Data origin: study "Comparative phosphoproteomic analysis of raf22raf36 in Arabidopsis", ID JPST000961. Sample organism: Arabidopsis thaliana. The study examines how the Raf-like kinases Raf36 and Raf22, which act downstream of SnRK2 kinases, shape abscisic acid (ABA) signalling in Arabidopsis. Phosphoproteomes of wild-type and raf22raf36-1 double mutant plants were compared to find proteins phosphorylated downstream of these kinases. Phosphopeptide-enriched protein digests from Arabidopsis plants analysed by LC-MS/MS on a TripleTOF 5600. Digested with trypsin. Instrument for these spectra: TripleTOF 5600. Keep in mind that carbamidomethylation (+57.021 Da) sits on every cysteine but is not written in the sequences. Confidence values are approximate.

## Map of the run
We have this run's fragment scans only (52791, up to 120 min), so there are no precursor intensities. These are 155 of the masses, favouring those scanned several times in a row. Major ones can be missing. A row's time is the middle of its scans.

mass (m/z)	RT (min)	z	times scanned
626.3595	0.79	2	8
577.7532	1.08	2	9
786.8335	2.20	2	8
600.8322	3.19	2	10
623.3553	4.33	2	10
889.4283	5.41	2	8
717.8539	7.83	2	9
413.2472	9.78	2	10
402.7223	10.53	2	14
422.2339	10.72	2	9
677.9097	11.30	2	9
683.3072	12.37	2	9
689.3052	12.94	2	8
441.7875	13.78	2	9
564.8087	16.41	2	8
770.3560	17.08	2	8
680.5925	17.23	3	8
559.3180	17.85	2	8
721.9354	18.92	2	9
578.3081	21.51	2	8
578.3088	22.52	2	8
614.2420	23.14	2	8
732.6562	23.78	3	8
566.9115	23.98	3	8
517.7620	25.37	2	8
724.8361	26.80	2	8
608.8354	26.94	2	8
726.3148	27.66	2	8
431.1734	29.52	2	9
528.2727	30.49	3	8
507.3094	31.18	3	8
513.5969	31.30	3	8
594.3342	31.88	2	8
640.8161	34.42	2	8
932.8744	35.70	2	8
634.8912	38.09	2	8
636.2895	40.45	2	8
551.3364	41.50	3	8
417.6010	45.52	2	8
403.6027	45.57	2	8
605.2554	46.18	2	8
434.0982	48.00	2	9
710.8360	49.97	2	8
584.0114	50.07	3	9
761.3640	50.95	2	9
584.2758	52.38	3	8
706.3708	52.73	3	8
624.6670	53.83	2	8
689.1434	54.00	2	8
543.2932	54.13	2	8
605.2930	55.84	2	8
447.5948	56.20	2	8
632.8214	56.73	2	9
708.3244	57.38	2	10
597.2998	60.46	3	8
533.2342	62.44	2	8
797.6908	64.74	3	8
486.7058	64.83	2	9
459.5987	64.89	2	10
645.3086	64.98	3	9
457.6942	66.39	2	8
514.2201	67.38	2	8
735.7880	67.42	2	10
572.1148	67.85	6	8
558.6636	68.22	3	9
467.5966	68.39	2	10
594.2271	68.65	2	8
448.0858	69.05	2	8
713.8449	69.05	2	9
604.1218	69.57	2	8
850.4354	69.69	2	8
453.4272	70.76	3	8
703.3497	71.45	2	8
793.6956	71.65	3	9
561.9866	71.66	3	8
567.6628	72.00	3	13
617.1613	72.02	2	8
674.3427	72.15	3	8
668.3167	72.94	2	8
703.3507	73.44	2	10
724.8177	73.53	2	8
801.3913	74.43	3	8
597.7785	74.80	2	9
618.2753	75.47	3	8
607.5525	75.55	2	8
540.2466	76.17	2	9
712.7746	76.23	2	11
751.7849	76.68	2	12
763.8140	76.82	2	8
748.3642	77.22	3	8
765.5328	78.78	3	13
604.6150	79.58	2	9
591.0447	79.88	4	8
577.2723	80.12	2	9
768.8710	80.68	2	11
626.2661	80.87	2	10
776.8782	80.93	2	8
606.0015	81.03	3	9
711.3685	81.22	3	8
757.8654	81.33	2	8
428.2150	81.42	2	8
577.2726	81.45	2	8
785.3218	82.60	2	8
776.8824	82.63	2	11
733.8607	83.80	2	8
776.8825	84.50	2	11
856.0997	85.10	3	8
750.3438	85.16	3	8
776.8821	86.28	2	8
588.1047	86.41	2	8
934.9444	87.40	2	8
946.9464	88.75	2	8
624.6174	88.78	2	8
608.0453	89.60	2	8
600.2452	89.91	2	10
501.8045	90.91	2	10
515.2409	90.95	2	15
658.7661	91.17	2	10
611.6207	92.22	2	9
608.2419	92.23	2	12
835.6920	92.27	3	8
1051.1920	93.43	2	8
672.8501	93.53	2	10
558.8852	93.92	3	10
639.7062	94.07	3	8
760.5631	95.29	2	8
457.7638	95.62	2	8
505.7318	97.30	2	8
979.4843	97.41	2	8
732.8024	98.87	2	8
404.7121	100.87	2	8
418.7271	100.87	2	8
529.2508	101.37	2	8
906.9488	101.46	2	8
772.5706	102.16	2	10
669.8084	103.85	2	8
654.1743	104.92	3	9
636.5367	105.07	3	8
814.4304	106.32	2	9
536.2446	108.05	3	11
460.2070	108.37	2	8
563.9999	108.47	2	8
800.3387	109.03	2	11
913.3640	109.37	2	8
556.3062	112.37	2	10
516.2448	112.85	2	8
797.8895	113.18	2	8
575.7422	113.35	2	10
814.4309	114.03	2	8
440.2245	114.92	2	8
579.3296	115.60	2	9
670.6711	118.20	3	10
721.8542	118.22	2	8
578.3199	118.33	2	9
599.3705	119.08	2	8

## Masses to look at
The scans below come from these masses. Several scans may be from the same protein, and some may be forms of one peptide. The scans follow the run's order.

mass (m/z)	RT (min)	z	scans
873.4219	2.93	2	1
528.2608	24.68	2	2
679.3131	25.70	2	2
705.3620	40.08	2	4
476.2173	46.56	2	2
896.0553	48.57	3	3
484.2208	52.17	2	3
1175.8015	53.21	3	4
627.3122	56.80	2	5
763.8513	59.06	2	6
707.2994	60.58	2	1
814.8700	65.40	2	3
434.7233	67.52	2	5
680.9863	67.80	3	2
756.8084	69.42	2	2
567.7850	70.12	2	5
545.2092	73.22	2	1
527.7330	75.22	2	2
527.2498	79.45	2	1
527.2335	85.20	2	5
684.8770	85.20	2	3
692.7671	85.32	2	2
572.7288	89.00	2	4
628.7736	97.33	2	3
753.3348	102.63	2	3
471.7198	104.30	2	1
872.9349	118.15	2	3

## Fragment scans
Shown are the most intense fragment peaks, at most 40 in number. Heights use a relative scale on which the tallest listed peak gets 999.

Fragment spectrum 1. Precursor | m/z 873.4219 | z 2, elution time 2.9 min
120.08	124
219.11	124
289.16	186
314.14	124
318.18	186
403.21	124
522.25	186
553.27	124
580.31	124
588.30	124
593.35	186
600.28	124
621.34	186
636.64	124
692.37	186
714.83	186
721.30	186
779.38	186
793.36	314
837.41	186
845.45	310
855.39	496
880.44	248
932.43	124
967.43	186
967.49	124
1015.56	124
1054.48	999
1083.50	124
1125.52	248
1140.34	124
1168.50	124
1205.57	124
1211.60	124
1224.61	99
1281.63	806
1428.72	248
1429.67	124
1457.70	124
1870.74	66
First choice: GFIFGVASSAYQ(+0.98)VEGGR (confidence 0.40)
From: Myrosinase 1 (TGG1, P37702), if the peptide is right
Interpreted peaks: y10 1054.48; y13 1281.63; y11 1125.52; y3 289.16; b3 318.18; b6 621.34; b7 692.37; y14(2+) 714.83; y9 967.43; imm F 120.08; b14 1457.70

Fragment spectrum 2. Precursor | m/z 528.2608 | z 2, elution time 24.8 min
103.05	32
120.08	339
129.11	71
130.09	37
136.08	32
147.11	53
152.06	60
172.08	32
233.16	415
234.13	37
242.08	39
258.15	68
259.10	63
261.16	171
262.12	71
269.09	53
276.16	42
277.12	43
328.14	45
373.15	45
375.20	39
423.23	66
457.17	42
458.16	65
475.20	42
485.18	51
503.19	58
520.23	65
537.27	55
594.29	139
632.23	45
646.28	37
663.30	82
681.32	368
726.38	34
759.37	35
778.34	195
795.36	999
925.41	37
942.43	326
First choice: LFNSGNFEK (confidence 0.99)
From: Myrosinase 1 (TGG1, P37702)
Interpreted peaks: y7 795.36; a2 233.16; y6 681.32; imm F 120.08; y8 942.43; y7-17 778.34; b2 261.16; y5 594.29; y6-18 663.30; FN internal 262.12; y2-18 258.15; y3 423.23; NSG internal 259.10; y4 537.27; y1 147.11; NSGN internal 373.15; y2 276.16; b3 375.20; y1-17 130.09; y8-17 925.41; FN-28 internal 234.13

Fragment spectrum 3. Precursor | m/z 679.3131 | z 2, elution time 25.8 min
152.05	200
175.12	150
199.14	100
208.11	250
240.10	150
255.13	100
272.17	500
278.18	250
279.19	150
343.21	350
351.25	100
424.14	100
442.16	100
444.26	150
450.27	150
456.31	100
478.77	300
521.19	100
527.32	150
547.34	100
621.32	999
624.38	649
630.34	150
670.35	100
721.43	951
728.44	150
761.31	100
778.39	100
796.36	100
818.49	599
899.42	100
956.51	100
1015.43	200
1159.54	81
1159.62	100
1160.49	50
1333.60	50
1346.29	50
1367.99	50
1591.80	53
First choice: (-17.03)-QSSSS(+79.97)PPPALAPR (confidence 0.95)
From: Protein IQ-DOMAIN 2 (IQD2, Q93ZH7)
Interpreted peaks: y7 721.43; y6 624.38; y8 818.49; y2 272.17; y3 343.21; y1 175.12; y9-98(2+) 444.26; PPALA internal 450.27; b5-98 442.16; y11 1159.54

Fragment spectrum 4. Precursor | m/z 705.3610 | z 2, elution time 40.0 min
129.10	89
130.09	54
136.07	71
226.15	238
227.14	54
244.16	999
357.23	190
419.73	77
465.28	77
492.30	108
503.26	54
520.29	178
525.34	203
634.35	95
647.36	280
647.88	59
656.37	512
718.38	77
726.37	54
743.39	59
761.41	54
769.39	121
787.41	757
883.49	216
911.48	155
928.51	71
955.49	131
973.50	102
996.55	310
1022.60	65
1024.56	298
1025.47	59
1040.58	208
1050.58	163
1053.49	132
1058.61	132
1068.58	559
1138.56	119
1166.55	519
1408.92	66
First choice: RLSYPTS(+79.97)PALPK (confidence 0.98)
From: Protein IQ-DOMAIN 2 (IQD2, Q93ZH7)
Interpreted peaks: y2 244.16; b7-98 787.41; b10-98 1068.58; b10 1166.55; prec-98(2+) 656.37; y2-18 226.15; y5 525.34; b3 357.23; b4 520.29; b9 1053.49; b9-98 955.49; a10 1138.56; y1-18 129.10; b6 718.38; y1-17 130.09; y2-17 227.14; b4-17 503.26

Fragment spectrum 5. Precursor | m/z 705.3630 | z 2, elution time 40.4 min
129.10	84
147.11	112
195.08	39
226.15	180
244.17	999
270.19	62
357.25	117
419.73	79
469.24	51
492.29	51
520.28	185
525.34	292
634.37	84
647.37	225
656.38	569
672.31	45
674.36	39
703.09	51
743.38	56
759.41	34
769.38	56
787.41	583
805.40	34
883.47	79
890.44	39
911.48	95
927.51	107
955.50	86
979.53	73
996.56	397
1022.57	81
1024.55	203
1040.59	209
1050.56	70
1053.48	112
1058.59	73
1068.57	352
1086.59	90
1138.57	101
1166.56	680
Same precursor as scan 4 and at about the same time. The peaks in common include scan 4's b4, b9, b10, y2 and y5.
First choice: RLSYPTS(+79.97)PALPK (confidence 0.80); RLSYPT(+79.97)SPALPK (confidence 0.15)
From: Protein IQ-DOMAIN 2 (IQD2, Q93ZH7)
Interpreted peaks under the best match: y2 244.17; b10 1166.56; b7-98 787.41; prec-98(2+) 656.38; b10-98 1068.57; y5 525.34; b4 520.28; y2-18 226.15; y3 357.25; y1 147.11; b9 1053.48; b9-98 955.50; y1-18 129.10; b2 270.19; a4 492.29; y8 890.44

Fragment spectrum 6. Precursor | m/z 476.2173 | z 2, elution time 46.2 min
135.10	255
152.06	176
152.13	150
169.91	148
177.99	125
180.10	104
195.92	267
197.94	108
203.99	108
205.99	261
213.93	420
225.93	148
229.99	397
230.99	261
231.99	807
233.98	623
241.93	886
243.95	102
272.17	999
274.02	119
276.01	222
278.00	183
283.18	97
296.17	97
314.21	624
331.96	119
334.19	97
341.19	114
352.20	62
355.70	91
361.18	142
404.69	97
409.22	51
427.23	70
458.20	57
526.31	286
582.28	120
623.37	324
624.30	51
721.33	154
First choice: (+42.01)-TSPGKS(+79.97)PR (confidence 0.99)
From: hypothetical protein (AT9943_LOCUS960, A0A7G2DQ29)
Interpreted peaks: y2 272.17; y6-98 623.37; y5-98 526.31; y6 721.33; y6(2+) 361.18; b6-98 582.28; y3-98 341.19; PGK internal 283.18; y7(2+) 404.69; y7-98(2+) 355.70; prec-98(2+) 427.23; y5 624.30

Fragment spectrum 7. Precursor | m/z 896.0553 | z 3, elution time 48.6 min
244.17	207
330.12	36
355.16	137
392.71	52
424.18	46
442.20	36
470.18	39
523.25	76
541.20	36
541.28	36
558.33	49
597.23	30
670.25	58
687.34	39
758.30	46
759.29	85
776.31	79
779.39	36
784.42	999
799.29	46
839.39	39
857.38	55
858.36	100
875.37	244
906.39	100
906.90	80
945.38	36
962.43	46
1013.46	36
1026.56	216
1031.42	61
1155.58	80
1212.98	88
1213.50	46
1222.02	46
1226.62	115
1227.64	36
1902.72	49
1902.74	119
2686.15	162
First choice: TSGDETANVSS(+79.97)PSM(+15.99)AEELPEQSVPK (confidence 0.85)
From: Sister chromatid cohesion protein PDS5 homolog C (PDS5C, Q8GUP3)
Interpreted peaks: y7 784.42; b9 875.37; y9 1026.56; y2 244.17; prec 2686.15; PEQ internal 355.16; y11 1226.62; b9-17 858.36; y16(2+) 906.39; b8-17 759.29; y10 1155.58; b8 776.31; b11-98 1031.42; b9-18 857.38; y7(2+) 392.71; y5 558.33; b18 1902.72; b8-18 758.30; y12(2+) 687.34; PEQS internal 442.20; y14(2+) 779.39; b10-17 945.38

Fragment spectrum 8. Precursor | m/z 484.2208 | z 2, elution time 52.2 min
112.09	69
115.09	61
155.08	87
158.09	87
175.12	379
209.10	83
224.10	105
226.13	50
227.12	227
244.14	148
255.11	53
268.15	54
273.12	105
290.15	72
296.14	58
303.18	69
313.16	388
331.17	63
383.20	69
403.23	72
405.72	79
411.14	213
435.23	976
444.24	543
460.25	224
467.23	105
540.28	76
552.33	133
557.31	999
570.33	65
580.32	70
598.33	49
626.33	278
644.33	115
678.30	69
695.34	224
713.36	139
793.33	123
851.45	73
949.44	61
First choice: SRS(+79.97)PGIDR (confidence 0.99)
From: Proline-rich spliceosome-associated (PSP) family protein / zinc knuckle (CCHC-type) family protein (MBB18.15, Q93YW4)
Interpreted peaks: y5 557.31; prec-98(2+) 435.23; b3-98 313.16; y1 175.12; y6-98 626.33; b2-17 227.12; b7-98 695.34; y4 460.25; b3 411.14; b2 244.14; b7 793.33; y2-17 273.12; b5-98 467.23; PG internal 155.08; y1-17 158.09; y5-17 540.28; y2 290.15; y3 403.23; b6-98 580.32; imm R-17 112.09; b6 678.30; b2-18 226.13

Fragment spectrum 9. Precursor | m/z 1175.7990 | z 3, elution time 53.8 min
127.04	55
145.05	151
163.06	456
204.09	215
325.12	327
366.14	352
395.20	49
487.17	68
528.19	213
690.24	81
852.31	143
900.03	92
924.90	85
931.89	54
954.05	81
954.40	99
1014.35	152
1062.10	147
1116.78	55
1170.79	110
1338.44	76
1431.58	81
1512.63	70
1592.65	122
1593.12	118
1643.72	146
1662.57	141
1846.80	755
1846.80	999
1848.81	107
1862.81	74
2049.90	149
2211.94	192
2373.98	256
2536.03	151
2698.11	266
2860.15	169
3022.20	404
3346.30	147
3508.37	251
First choice: unidentified

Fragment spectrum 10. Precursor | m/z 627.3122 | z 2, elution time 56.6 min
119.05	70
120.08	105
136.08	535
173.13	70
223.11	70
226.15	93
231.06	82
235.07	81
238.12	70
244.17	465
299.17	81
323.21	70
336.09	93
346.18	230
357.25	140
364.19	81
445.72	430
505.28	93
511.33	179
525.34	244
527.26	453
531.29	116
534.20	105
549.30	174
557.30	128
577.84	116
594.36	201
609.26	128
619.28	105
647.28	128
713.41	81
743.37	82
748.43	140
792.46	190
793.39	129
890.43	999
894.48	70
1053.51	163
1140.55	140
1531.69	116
Relative to scan 4, this peptide measures about 156.10 Da lighter. Shared peaks include scan 4's y2 and y5. Moved by the same mass: that scan's b4 to 364.19 (b3 here).
First choice: LSYPTS(+79.97)PALPK (confidence 0.98)
From: Protein IQ-DOMAIN 2 (IQD2, Q93ZH7)
Interpreted peaks: y8 890.43; imm Y 136.08; y2 244.17; y9(2+) 527.26; y8(2+) 445.72; y5 525.34; b3-18 346.18; y6-98 594.36; y8-98 792.46; y9 1053.51; y3 357.25; y10 1140.55; y7 793.39; PTS(+79.97)PAL internal 647.28; y2-18 226.15; S(+79.97)PA internal 336.09; b3 364.19; a2 173.13

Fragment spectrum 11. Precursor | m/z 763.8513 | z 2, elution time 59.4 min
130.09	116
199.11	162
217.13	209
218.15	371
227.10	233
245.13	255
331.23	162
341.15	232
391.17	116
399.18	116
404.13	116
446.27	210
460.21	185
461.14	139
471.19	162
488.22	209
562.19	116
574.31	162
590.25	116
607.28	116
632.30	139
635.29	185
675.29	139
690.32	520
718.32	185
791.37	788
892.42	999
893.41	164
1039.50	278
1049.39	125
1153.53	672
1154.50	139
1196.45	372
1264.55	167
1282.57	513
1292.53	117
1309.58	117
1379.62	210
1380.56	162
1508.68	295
First choice: FPENFTGCQDLAK (confidence 0.99)
From: Photosystem I reaction center subunit N, chloroplastic (PSAN, P49107)
Interpreted peaks: y8 892.42; y7 791.37; y10 1153.53; y12(2+) 690.32; y11 1282.57; b10 1196.45; y2 218.15; y9 1039.50; b2 245.13; PE internal 227.10; PEN internal 341.15; y4 446.27; y12 1379.62; a2 217.13; b4 488.22; b5 635.29; b6-18 718.32; y11-18 1264.55; y3 331.23; b4-17 471.19; y5 574.31; b11-17 1292.53; y1-17 130.09; CQD internal 404.13

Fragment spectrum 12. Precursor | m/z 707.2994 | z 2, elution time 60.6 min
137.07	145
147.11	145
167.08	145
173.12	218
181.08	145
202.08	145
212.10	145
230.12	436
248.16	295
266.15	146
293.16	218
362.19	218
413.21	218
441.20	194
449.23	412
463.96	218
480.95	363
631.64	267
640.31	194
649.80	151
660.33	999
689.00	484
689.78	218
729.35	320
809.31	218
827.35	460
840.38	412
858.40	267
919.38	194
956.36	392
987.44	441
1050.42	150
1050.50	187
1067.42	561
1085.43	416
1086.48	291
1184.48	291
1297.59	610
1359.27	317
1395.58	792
First choice: QTVEES(+79.97)PNSNTK (confidence 0.99)
From: Sister chromatid cohesion protein PDS5 homolog C (PDS5C, Q8GUP3)
Interpreted peaks: y6 660.33; y9-18 1067.42; y9-98 987.44; b2 230.12; y9 1085.43; y4 449.23; y8 956.36; y7-98 729.35; y2 248.16; y10 1184.48; y8-98 858.40; y7-18 809.31; b4-17 441.20; y1 147.11; NS internal 202.08; b2-18 212.10

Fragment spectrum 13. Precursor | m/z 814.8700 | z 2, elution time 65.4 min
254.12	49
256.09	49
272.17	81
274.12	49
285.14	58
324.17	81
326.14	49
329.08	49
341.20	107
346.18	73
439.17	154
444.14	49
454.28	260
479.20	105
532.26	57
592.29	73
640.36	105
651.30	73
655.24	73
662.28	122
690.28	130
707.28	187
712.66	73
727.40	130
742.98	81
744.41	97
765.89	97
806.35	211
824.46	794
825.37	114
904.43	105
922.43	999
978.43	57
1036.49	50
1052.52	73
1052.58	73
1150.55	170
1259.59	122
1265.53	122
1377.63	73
First choice: YSLDNNPSSVLS(+79.97)PR (confidence 0.99)
From: Plant UBX domain-containing protein 9 (PUX9, Q4V3D3)
Interpreted peaks: y8 922.43; y8-98 824.46; y4-98 454.28; prec-17(2+) 806.35; y10 1150.55; y3 439.17; b6-17 690.28; y7-98 727.40; b12-98 1259.59; y11 1265.53; y3-98 341.20; y8-18 904.43; prec-98(2+) 765.89; y2 272.17; b3-18 346.18; b9 978.43; y9 1036.49; NNP internal 326.14

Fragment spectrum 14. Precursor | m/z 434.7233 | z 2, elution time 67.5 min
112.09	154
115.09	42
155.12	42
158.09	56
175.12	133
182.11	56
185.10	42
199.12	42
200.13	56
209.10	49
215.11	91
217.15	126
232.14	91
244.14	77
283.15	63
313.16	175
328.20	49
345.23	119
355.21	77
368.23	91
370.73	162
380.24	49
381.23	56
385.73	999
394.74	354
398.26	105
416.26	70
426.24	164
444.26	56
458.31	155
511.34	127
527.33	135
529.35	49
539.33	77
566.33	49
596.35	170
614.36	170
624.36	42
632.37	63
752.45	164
First choice: RSS(+79.97)IIGR (confidence 0.85); RSS(+79.97)LLGR (confidence 0.05); RS(+79.97)SIIGR (confidence 0.05)
From: Protein LURP-one-related 12 (At3g15810, Q9LVZ8) (or a close relative)
Interpreted peaks under the best match: prec-98(2+) 385.73; y5(2+) 313.16; b6-98 596.35; y6-98 614.36; b4-98 426.24; y4 458.31; imm R-17 112.09; y5-98 527.33; y1 175.12; y3 345.23; y2-17 215.11; y2 232.14; b2 244.14; b5-98 539.33; y3-17 328.20

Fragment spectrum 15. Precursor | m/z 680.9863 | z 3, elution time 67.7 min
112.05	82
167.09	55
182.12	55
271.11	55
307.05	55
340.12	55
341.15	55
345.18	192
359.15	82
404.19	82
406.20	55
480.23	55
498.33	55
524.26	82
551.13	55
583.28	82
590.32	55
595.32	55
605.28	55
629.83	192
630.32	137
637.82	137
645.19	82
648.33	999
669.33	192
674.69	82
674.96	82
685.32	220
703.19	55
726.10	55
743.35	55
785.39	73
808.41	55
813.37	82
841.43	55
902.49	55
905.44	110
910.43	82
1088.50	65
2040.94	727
First choice: STRPQDAGPHARPPS(+79.97)SSGR (confidence 0.65); STRPQDAGPHARPPSSS(+79.97)GR (confidence 0.10); STRPQDAGPHARPPSS(+79.97)SGR (confidence 0.10)
From: Protein MODIFIER OF SNC1 1 (MOS1, Q9SB63)
Interpreted peaks under the best match: prec-98(3+) 648.33; b6 685.32; b3 345.18; y7-98 669.33; b12(2+) 637.82; prec-18(3+) 674.96; b8 813.37; b9 910.43; y4 406.20

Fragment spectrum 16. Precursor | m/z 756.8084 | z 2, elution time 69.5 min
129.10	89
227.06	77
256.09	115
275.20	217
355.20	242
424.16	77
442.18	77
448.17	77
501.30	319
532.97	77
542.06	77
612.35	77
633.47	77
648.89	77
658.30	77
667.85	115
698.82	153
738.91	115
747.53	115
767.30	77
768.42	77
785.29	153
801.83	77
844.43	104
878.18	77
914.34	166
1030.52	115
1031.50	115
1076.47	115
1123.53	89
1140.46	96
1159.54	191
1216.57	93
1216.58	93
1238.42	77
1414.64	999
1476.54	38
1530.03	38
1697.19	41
First choice: S(+79.97)EGEGEDVEPEKK (confidence 0.99)
From: Protein PHOX3 (PHOX3, F4K487)
Interpreted peaks: y4 501.30; y10 1159.54; b9-98 914.34; b8-98 785.29; b3-98 256.09; y9 1030.52; y7 844.43; y11 1216.57; b11 1238.42

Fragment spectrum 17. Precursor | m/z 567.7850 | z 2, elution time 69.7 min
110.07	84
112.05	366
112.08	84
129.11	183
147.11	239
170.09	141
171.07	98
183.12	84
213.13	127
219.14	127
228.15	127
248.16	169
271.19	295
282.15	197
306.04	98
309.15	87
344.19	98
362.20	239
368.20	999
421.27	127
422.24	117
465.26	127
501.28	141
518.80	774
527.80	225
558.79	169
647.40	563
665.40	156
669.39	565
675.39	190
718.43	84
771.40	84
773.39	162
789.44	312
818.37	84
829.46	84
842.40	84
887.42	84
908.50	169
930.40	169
First choice: RAAS(+79.97)PPINTK (confidence 0.99)
From: Katanin p60 ATPase-containing subunit A1 (AAA1, Q9SEX2)
Interpreted peaks: b4-98 368.20; prec-98(2+) 518.80; y6 669.39; b8-98 789.44; a3 271.19; y1 147.11; y3 362.20; b3-17 282.15; b7-98 675.39; y2 248.16; prec-18(2+) 558.79; b2 228.15; b5-98 465.26; PPIN internal 422.24; y3-18 344.19; y7-18 818.37; b8 887.42

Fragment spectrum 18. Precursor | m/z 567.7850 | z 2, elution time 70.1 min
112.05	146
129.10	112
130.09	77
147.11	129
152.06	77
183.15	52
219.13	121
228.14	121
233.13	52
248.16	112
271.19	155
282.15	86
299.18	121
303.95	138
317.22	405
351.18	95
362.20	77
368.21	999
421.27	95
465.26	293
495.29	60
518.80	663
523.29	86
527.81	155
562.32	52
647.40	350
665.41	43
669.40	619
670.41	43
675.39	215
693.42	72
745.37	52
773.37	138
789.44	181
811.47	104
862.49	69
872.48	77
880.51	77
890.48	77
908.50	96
The same precursor as scan 17 and at about the same time. Recurring here: that scan's b2, y1, y2, y3 and y6.
First choice: RAAS(+79.97)PPINTK (confidence 0.99)
From: Katanin p60 ATPase-containing subunit A1 (AAA1, Q9SEX2)
Interpreted peaks: b4-98 368.21; prec-98(2+) 518.80; y6 669.40; b5-98 465.26; b7-98 675.39; b8-98 789.44; a3 271.19; b7 773.37; y1 147.11; b2 228.14; b3 299.18; y1-18 129.10; y2 248.16; b3-17 282.15; PPINT internal 523.29; y3 362.20; b9-98 890.48; b5-98(2+) 233.13; b6-98 562.32; a7 745.37

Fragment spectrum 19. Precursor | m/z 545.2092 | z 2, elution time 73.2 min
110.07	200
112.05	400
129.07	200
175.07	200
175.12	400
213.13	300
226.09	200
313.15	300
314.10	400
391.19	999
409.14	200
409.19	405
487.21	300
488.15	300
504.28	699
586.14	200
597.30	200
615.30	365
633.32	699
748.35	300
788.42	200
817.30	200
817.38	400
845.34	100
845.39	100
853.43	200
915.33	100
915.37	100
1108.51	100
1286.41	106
First choice: SSS(+79.97)DEISER (confidence 0.99)
From: Golgin candidate 5 (GC5, Q0WVL7)
Interpreted peaks: y3 391.19; y4 504.28; y5 633.32; y7-98(2+) 409.19; y7-98 817.38; y5-18 615.30; y6 748.35; b2 175.07; b5 586.14

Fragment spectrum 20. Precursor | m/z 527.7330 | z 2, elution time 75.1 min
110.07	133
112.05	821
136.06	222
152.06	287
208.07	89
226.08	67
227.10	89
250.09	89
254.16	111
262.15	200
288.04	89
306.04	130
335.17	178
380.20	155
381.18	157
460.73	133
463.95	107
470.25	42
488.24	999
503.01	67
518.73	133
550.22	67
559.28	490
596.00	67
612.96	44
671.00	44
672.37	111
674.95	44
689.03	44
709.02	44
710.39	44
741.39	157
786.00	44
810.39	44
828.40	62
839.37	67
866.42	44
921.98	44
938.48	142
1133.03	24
First choice: QSS(+79.97)LAPESR (confidence 0.95)
From: Protein kinase domain-containing protein (AXX17_At3g53310, A0A178VDB5)
Interpreted peaks: y4 488.24; y5 559.28; y2 262.15; y7-98 741.39; prec-18(2+) 518.73; y6 672.37; y7 839.37

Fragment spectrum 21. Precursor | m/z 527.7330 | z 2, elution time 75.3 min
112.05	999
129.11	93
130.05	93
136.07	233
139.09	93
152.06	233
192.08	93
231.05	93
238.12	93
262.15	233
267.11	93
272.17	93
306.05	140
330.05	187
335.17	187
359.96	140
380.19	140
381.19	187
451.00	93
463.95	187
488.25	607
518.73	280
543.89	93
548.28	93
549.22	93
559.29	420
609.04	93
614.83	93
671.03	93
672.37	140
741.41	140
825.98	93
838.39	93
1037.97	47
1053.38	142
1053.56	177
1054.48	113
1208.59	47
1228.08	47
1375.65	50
The same precursor as scan 20 and at about the same time. A modification may sit on another residue here, which would move the fragments between the two sites. Recurring here: that scan's y2, y4, y5 and y6.
First choice: QS(+79.97)SLAPESR (confidence 0.65); QSS(+79.97)LAPESR (confidence 0.35)
From: Protein kinase domain-containing protein (AXX17_At3g53310, A0A178VDB5)
Interpreted peaks under the best match: y4 488.25; y5 559.29; prec-18(2+) 518.73; y2 262.15; y6 672.37

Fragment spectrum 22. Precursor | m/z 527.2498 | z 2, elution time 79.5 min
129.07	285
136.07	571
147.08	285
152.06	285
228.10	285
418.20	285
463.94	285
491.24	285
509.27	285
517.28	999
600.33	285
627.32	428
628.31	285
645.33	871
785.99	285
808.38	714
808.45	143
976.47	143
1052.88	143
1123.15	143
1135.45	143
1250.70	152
First choice: SSAYQVEGGR (confidence 0.90)
From: Myrosinase 1 (TGG1, P37702)
Interpreted peaks: y5 517.28; y6 645.33; y7 808.38; y6-18 627.32; b3-18 228.10; y4 418.20; y6-17 628.31

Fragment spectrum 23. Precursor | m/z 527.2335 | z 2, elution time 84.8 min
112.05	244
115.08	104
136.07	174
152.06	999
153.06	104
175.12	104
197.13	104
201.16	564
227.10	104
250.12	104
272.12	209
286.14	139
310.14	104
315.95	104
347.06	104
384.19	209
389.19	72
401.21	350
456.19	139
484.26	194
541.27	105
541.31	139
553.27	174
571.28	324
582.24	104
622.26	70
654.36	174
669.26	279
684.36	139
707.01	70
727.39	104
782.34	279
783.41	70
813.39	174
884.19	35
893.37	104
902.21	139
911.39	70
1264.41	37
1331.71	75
First choice: AAEIST(+79.97)PER (confidence 0.65); AAEIS(+79.97)TPER (confidence 0.30)
From: Sister chromatid cohesion protein PDS5 homolog C (PDS5C, Q8GUP3)
Interpreted peaks under the best match: y3 401.21; y5-98 571.28; y5 669.26; y6 782.34; b3 272.12; y3-17 384.19; y7-98 813.39; y5-98(2+) 286.14; y7(2+) 456.19; y6-98 684.36; y1 175.12; y7-18 893.37; y7 911.39

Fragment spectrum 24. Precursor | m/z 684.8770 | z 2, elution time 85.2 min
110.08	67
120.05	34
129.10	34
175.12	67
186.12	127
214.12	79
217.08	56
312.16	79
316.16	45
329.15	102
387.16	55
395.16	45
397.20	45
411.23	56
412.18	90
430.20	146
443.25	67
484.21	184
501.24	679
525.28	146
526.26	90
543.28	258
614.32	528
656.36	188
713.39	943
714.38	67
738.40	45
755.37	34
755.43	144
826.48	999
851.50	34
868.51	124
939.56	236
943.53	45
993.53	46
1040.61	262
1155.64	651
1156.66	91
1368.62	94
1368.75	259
First choice: NVDTLIVIPNDR (confidence 0.99)
From: Cell division protein FtsZ homolog 1, chloroplastic (FTSZ1, Q42545)
Interpreted peaks: y7 826.48; y6 713.39; y4 501.24; y10 1155.64; y5 614.32; y9 1040.61; prec 1368.75; b5 543.28; y8 939.56; b6 656.36; y4-17 484.21; b4 430.20; b7 755.43; a2 186.12; b8 868.51; b3 329.15; b4-18 412.18; y1 175.12; DTLI internal 443.25; y3-17 387.16; b7-17 738.40

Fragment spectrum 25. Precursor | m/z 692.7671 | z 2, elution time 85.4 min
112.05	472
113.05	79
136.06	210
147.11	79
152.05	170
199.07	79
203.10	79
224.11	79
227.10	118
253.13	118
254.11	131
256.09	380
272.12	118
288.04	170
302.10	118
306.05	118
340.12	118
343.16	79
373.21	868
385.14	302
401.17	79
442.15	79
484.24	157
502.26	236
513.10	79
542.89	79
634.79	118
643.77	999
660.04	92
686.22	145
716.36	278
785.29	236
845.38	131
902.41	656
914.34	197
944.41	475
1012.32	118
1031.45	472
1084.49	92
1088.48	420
Against scan 16, the neutral mass is about 128.08 Da lighter. Moved by the same mass: scan 16's y7 to 716.36 (y6 here), y10 to 1031.45 (y9 here), y11 to 1088.48 (y10 here).
First choice: S(+79.97)EGEGEDVEPEK (confidence 0.90)
From: Protein PHOX3 (PHOX3, F4K487)
Interpreted peaks: prec-98(2+) 643.77; y3 373.21; y8 902.41; y9 1031.45; y10 1088.48; b3-98 256.09; b4-98 385.14; y6 716.36; y4 502.26; b8-98 785.29; b9-98 914.34; y4-18 484.24; b7-98 686.22; y7 845.38; EP internal 227.10; GED internal 302.10; b9 1012.32; y1 147.11; b2-98 199.07; GEDV internal 401.17; b5-98 442.15

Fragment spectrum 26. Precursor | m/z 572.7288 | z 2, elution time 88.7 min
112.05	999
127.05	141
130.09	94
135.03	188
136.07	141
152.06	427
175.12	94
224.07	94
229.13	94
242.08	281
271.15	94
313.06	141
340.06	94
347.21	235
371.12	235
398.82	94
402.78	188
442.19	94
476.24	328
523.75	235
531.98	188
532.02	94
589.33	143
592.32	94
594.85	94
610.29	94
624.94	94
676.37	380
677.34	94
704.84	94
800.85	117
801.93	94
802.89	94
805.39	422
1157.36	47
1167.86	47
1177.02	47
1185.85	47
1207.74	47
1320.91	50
First choice: S(+79.97)GDESIETAR (confidence 0.99)
From: Protein MODIFIER OF SNC1 1 (MOS1, Q9SB63)
Interpreted peaks: y7 805.39; y6 676.37; y4 476.24; b3-98 242.08; y3 347.21; b4-98 371.12; prec-98(2+) 523.75; y5 589.33; b2-98 127.05; y1 175.12; y2-17 229.13

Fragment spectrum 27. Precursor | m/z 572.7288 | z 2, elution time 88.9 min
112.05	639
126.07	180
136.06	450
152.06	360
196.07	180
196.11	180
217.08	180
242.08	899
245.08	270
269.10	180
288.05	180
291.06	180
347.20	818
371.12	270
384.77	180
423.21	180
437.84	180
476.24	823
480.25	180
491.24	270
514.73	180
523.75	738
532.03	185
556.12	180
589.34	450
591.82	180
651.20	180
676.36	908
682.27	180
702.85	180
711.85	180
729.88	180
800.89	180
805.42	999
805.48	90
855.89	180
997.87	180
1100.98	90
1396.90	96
Same precursor as scan 26 and at about the same time. Shared peaks include that scan's y3, y4, y5 and y6.
First choice: S(+79.97)GDESIETAR (confidence 0.99)
From: Protein MODIFIER OF SNC1 1 (MOS1, Q9SB63)
Interpreted peaks: y7 805.42; y6 676.36; b3-98 242.08; y4 476.24; y3 347.20; prec-98(2+) 523.75; y5 589.34; b4-98 371.12; b5 556.12; b6-18 651.20

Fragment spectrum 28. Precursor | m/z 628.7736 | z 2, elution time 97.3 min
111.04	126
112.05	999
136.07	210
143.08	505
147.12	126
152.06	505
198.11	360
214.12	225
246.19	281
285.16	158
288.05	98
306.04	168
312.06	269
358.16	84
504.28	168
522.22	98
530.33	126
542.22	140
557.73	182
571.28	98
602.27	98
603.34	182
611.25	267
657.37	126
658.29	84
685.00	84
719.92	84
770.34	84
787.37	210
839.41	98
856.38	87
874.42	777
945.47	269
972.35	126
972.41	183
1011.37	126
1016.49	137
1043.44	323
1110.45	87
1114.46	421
First choice: AAAASS(+79.97)DVEEVK (confidence 0.60); AAAAS(+79.97)SDVEEVK (confidence 0.40)
From: Fructokinase-like 2, chloroplastic (FLN2, F4I0K2)
Interpreted peaks under the best match: y8-98 874.42; b2 143.08; y10 1114.46; y9 1043.44; y2 246.19; y9-98 945.47; b3 214.12; y7-98 787.37; y8 972.41; y10(2+) 557.73; y5 603.34; y4 504.28; b4 285.16; y10-98 1016.49; b10 1011.37; y9(2+) 522.22; b11 1110.45

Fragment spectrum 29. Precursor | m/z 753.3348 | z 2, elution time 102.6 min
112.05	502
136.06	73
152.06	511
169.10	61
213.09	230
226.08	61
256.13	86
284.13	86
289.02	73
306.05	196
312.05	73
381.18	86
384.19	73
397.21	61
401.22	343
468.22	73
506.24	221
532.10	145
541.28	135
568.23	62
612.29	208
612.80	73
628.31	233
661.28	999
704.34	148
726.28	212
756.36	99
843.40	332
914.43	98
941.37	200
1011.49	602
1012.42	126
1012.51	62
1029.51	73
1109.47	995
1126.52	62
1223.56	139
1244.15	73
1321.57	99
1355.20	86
First choice: LAPDPASQSAS(+79.97)PER (confidence 0.98)
From: 3-phosphoinositide-dependent protein kinase 2 (PDPK2, Q4V3C8)
Interpreted peaks: y12(2+) 661.28; y10 1109.47; y10-98 1011.49; y3 401.22; y8-98 843.40; y6-98 628.31; PD internal 213.09; y10-98(2+) 506.24; y6 726.28; y12-98(2+) 612.29; y8 941.37; prec-98(2+) 704.34; y12-98 1223.56; y5-98 541.28; y9 1012.42; y12 1321.57; y7-98 756.36; y9-98 914.43; PAS internal 256.13; APD internal 284.13; APDP internal 381.18; y3-17 384.19; y11-98 1126.52; b4 397.21

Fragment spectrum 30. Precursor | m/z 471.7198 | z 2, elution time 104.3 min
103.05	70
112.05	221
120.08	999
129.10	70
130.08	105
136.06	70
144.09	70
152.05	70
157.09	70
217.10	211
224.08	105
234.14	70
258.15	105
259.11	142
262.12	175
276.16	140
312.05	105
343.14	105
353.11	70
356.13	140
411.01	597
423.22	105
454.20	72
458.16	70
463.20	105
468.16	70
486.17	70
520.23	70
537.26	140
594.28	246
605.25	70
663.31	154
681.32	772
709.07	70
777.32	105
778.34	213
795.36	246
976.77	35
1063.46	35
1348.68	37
Relative to scan 2, the neutral mass is about 113.08 Da lighter. Recurring here: that scan's y2, y3, y4, y5, y6 and y7.
First choice: FNSGNFEK (confidence 0.99)
From: Myrosinase 1 (TGG1, P37702)
Interpreted peaks: imm F 120.08; y6 681.32; y5 594.28; y7 795.36; y7-17 778.34; y6-18 663.31; y2 276.16; y4 537.26; y3 423.22; prec-17(2+) 463.20; y1-18 129.10; b5 520.23

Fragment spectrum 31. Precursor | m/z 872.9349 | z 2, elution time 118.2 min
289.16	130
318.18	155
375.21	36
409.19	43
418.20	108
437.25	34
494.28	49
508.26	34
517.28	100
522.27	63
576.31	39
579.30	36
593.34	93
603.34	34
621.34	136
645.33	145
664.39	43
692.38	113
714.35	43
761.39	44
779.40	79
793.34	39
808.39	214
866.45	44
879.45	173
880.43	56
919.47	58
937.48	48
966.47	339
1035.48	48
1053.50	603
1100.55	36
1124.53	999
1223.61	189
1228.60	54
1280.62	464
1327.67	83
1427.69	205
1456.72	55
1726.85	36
Against scan 22, this peptide measures about 691.37 Da heavier. Shared peaks include that scan's y4, y5, y6 and y7.
First choice: GFIFGVASSAYQVEGGR (confidence 0.99)
From: Myrosinase 1 (TGG1, P37702)
Interpreted peaks: y11 1124.53; y10 1053.50; y13 1280.62; y9 966.47; y7 808.39; y14 1427.69; y12 1223.61; y8 879.45; b3 318.18; y6 645.33; b6 621.34; y3 289.16; b7 692.38; y4 418.20; y5 517.28; b13 1327.67; b8 779.40; b5 522.27; b10-18 919.47; b14 1456.72; b12 1228.60; b10 937.48; y10-18 1035.48; b9 866.45; b8-18 761.39; a7 664.39; y14(2+) 714.35; FGVA internal 375.21; b11 1100.55; b6-18 603.34

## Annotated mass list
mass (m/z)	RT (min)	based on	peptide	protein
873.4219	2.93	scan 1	GFIFGVASSAYQ(+0.98)VEGGR (only a guess)	TGG1, if the peptide is right
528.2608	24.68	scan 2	LFNSGNFEK	TGG1
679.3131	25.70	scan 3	(-17.03)-QSSSS(+79.97)PPPALAPR	IQD2
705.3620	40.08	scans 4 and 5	RLSYPTS(+79.97)PALPK	IQD2
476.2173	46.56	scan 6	(+42.01)-TSPGKS(+79.97)PR	hypothetical protein (A0A7G2DQ29)
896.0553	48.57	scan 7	TSGDETANVSS(+79.97)PSM(+15.99)AEELPEQSVPK	PDS5C
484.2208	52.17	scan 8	SRS(+79.97)PGIDR	MBB18.15
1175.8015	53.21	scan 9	unknown	-
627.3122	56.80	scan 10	LSYPTS(+79.97)PALPK	IQD2
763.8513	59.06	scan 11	FPENFTGCQDLAK	PSAN
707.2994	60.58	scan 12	QTVEES(+79.97)PNSNTK	PDS5C
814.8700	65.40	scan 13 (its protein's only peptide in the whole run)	YSLDNNPSSVLS(+79.97)PR	PUX9 (rests on one peptide)
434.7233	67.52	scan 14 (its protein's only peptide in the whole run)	RSS(+79.97)IIGR (site uncertain)	At3g15810 (or a close relative) (rests on one peptide)
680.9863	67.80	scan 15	STRPQDAGPHARPPS(+79.97)SSGR (site uncertain)	MOS1
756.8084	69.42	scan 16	S(+79.97)EGEGEDVEPEKK	PHOX3
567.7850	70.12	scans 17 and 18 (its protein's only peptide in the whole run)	RAAS(+79.97)PPINTK	AAA1 (rests on one peptide)
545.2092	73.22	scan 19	SSS(+79.97)DEISER	GC5
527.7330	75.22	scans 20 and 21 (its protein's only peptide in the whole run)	QSS(+79.97)LAPESR	Protein kinase domain-containing protein (A0A178VDB5) (rests on one peptide)
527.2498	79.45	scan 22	SSAYQVEGGR	TGG1
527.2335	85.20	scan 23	AAEIST(+79.97)PER (site uncertain)	PDS5C
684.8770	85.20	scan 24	NVDTLIVIPNDR	FTSZ1
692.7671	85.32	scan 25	S(+79.97)EGEGEDVEPEK	PHOX3
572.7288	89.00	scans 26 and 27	S(+79.97)GDESIETAR	MOS1
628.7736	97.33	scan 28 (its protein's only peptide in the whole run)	AAAASS(+79.97)DVEEVK (site uncertain)	FLN2 (rests on one peptide)
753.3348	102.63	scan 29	LAPDPASQSAS(+79.97)PER	PDPK2
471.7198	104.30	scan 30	FNSGNFEK	TGG1
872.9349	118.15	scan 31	GFIFGVASSAYQVEGGR	TGG1

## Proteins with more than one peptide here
- Scans 2, 22, 30 and 31: 4 peptides of Myrosinase 1 (TGG1, P37702). These scans cover residues 37-62 of its 541 residues. Scan 1 may belong here too.
- Scans 3, 4, 5 and 10: 3 peptides of Protein IQ-DOMAIN 2 (IQD2, Q93ZH7). These scans cover residues 45-57 and 427-438 of its 461 residues.
- Scans 7, 12 and 23: 3 peptides of Sister chromatid cohesion protein PDS5 homolog C (PDS5C, Q8GUP3). These scans cover residues 284-292, 426-450 and 582-593 of its 873 residues.
- Scans 15, 26 and 27: 2 peptides of Protein MODIFIER OF SNC1 1 (MOS1, Q9SB63). These scans cover residues 205-223 and 883-892 of its 1412 residues.
- Scans 16 and 25: 2 peptides of Protein PHOX3 (PHOX3, F4K487). These scans cover residues 298-310 of its 809 residues.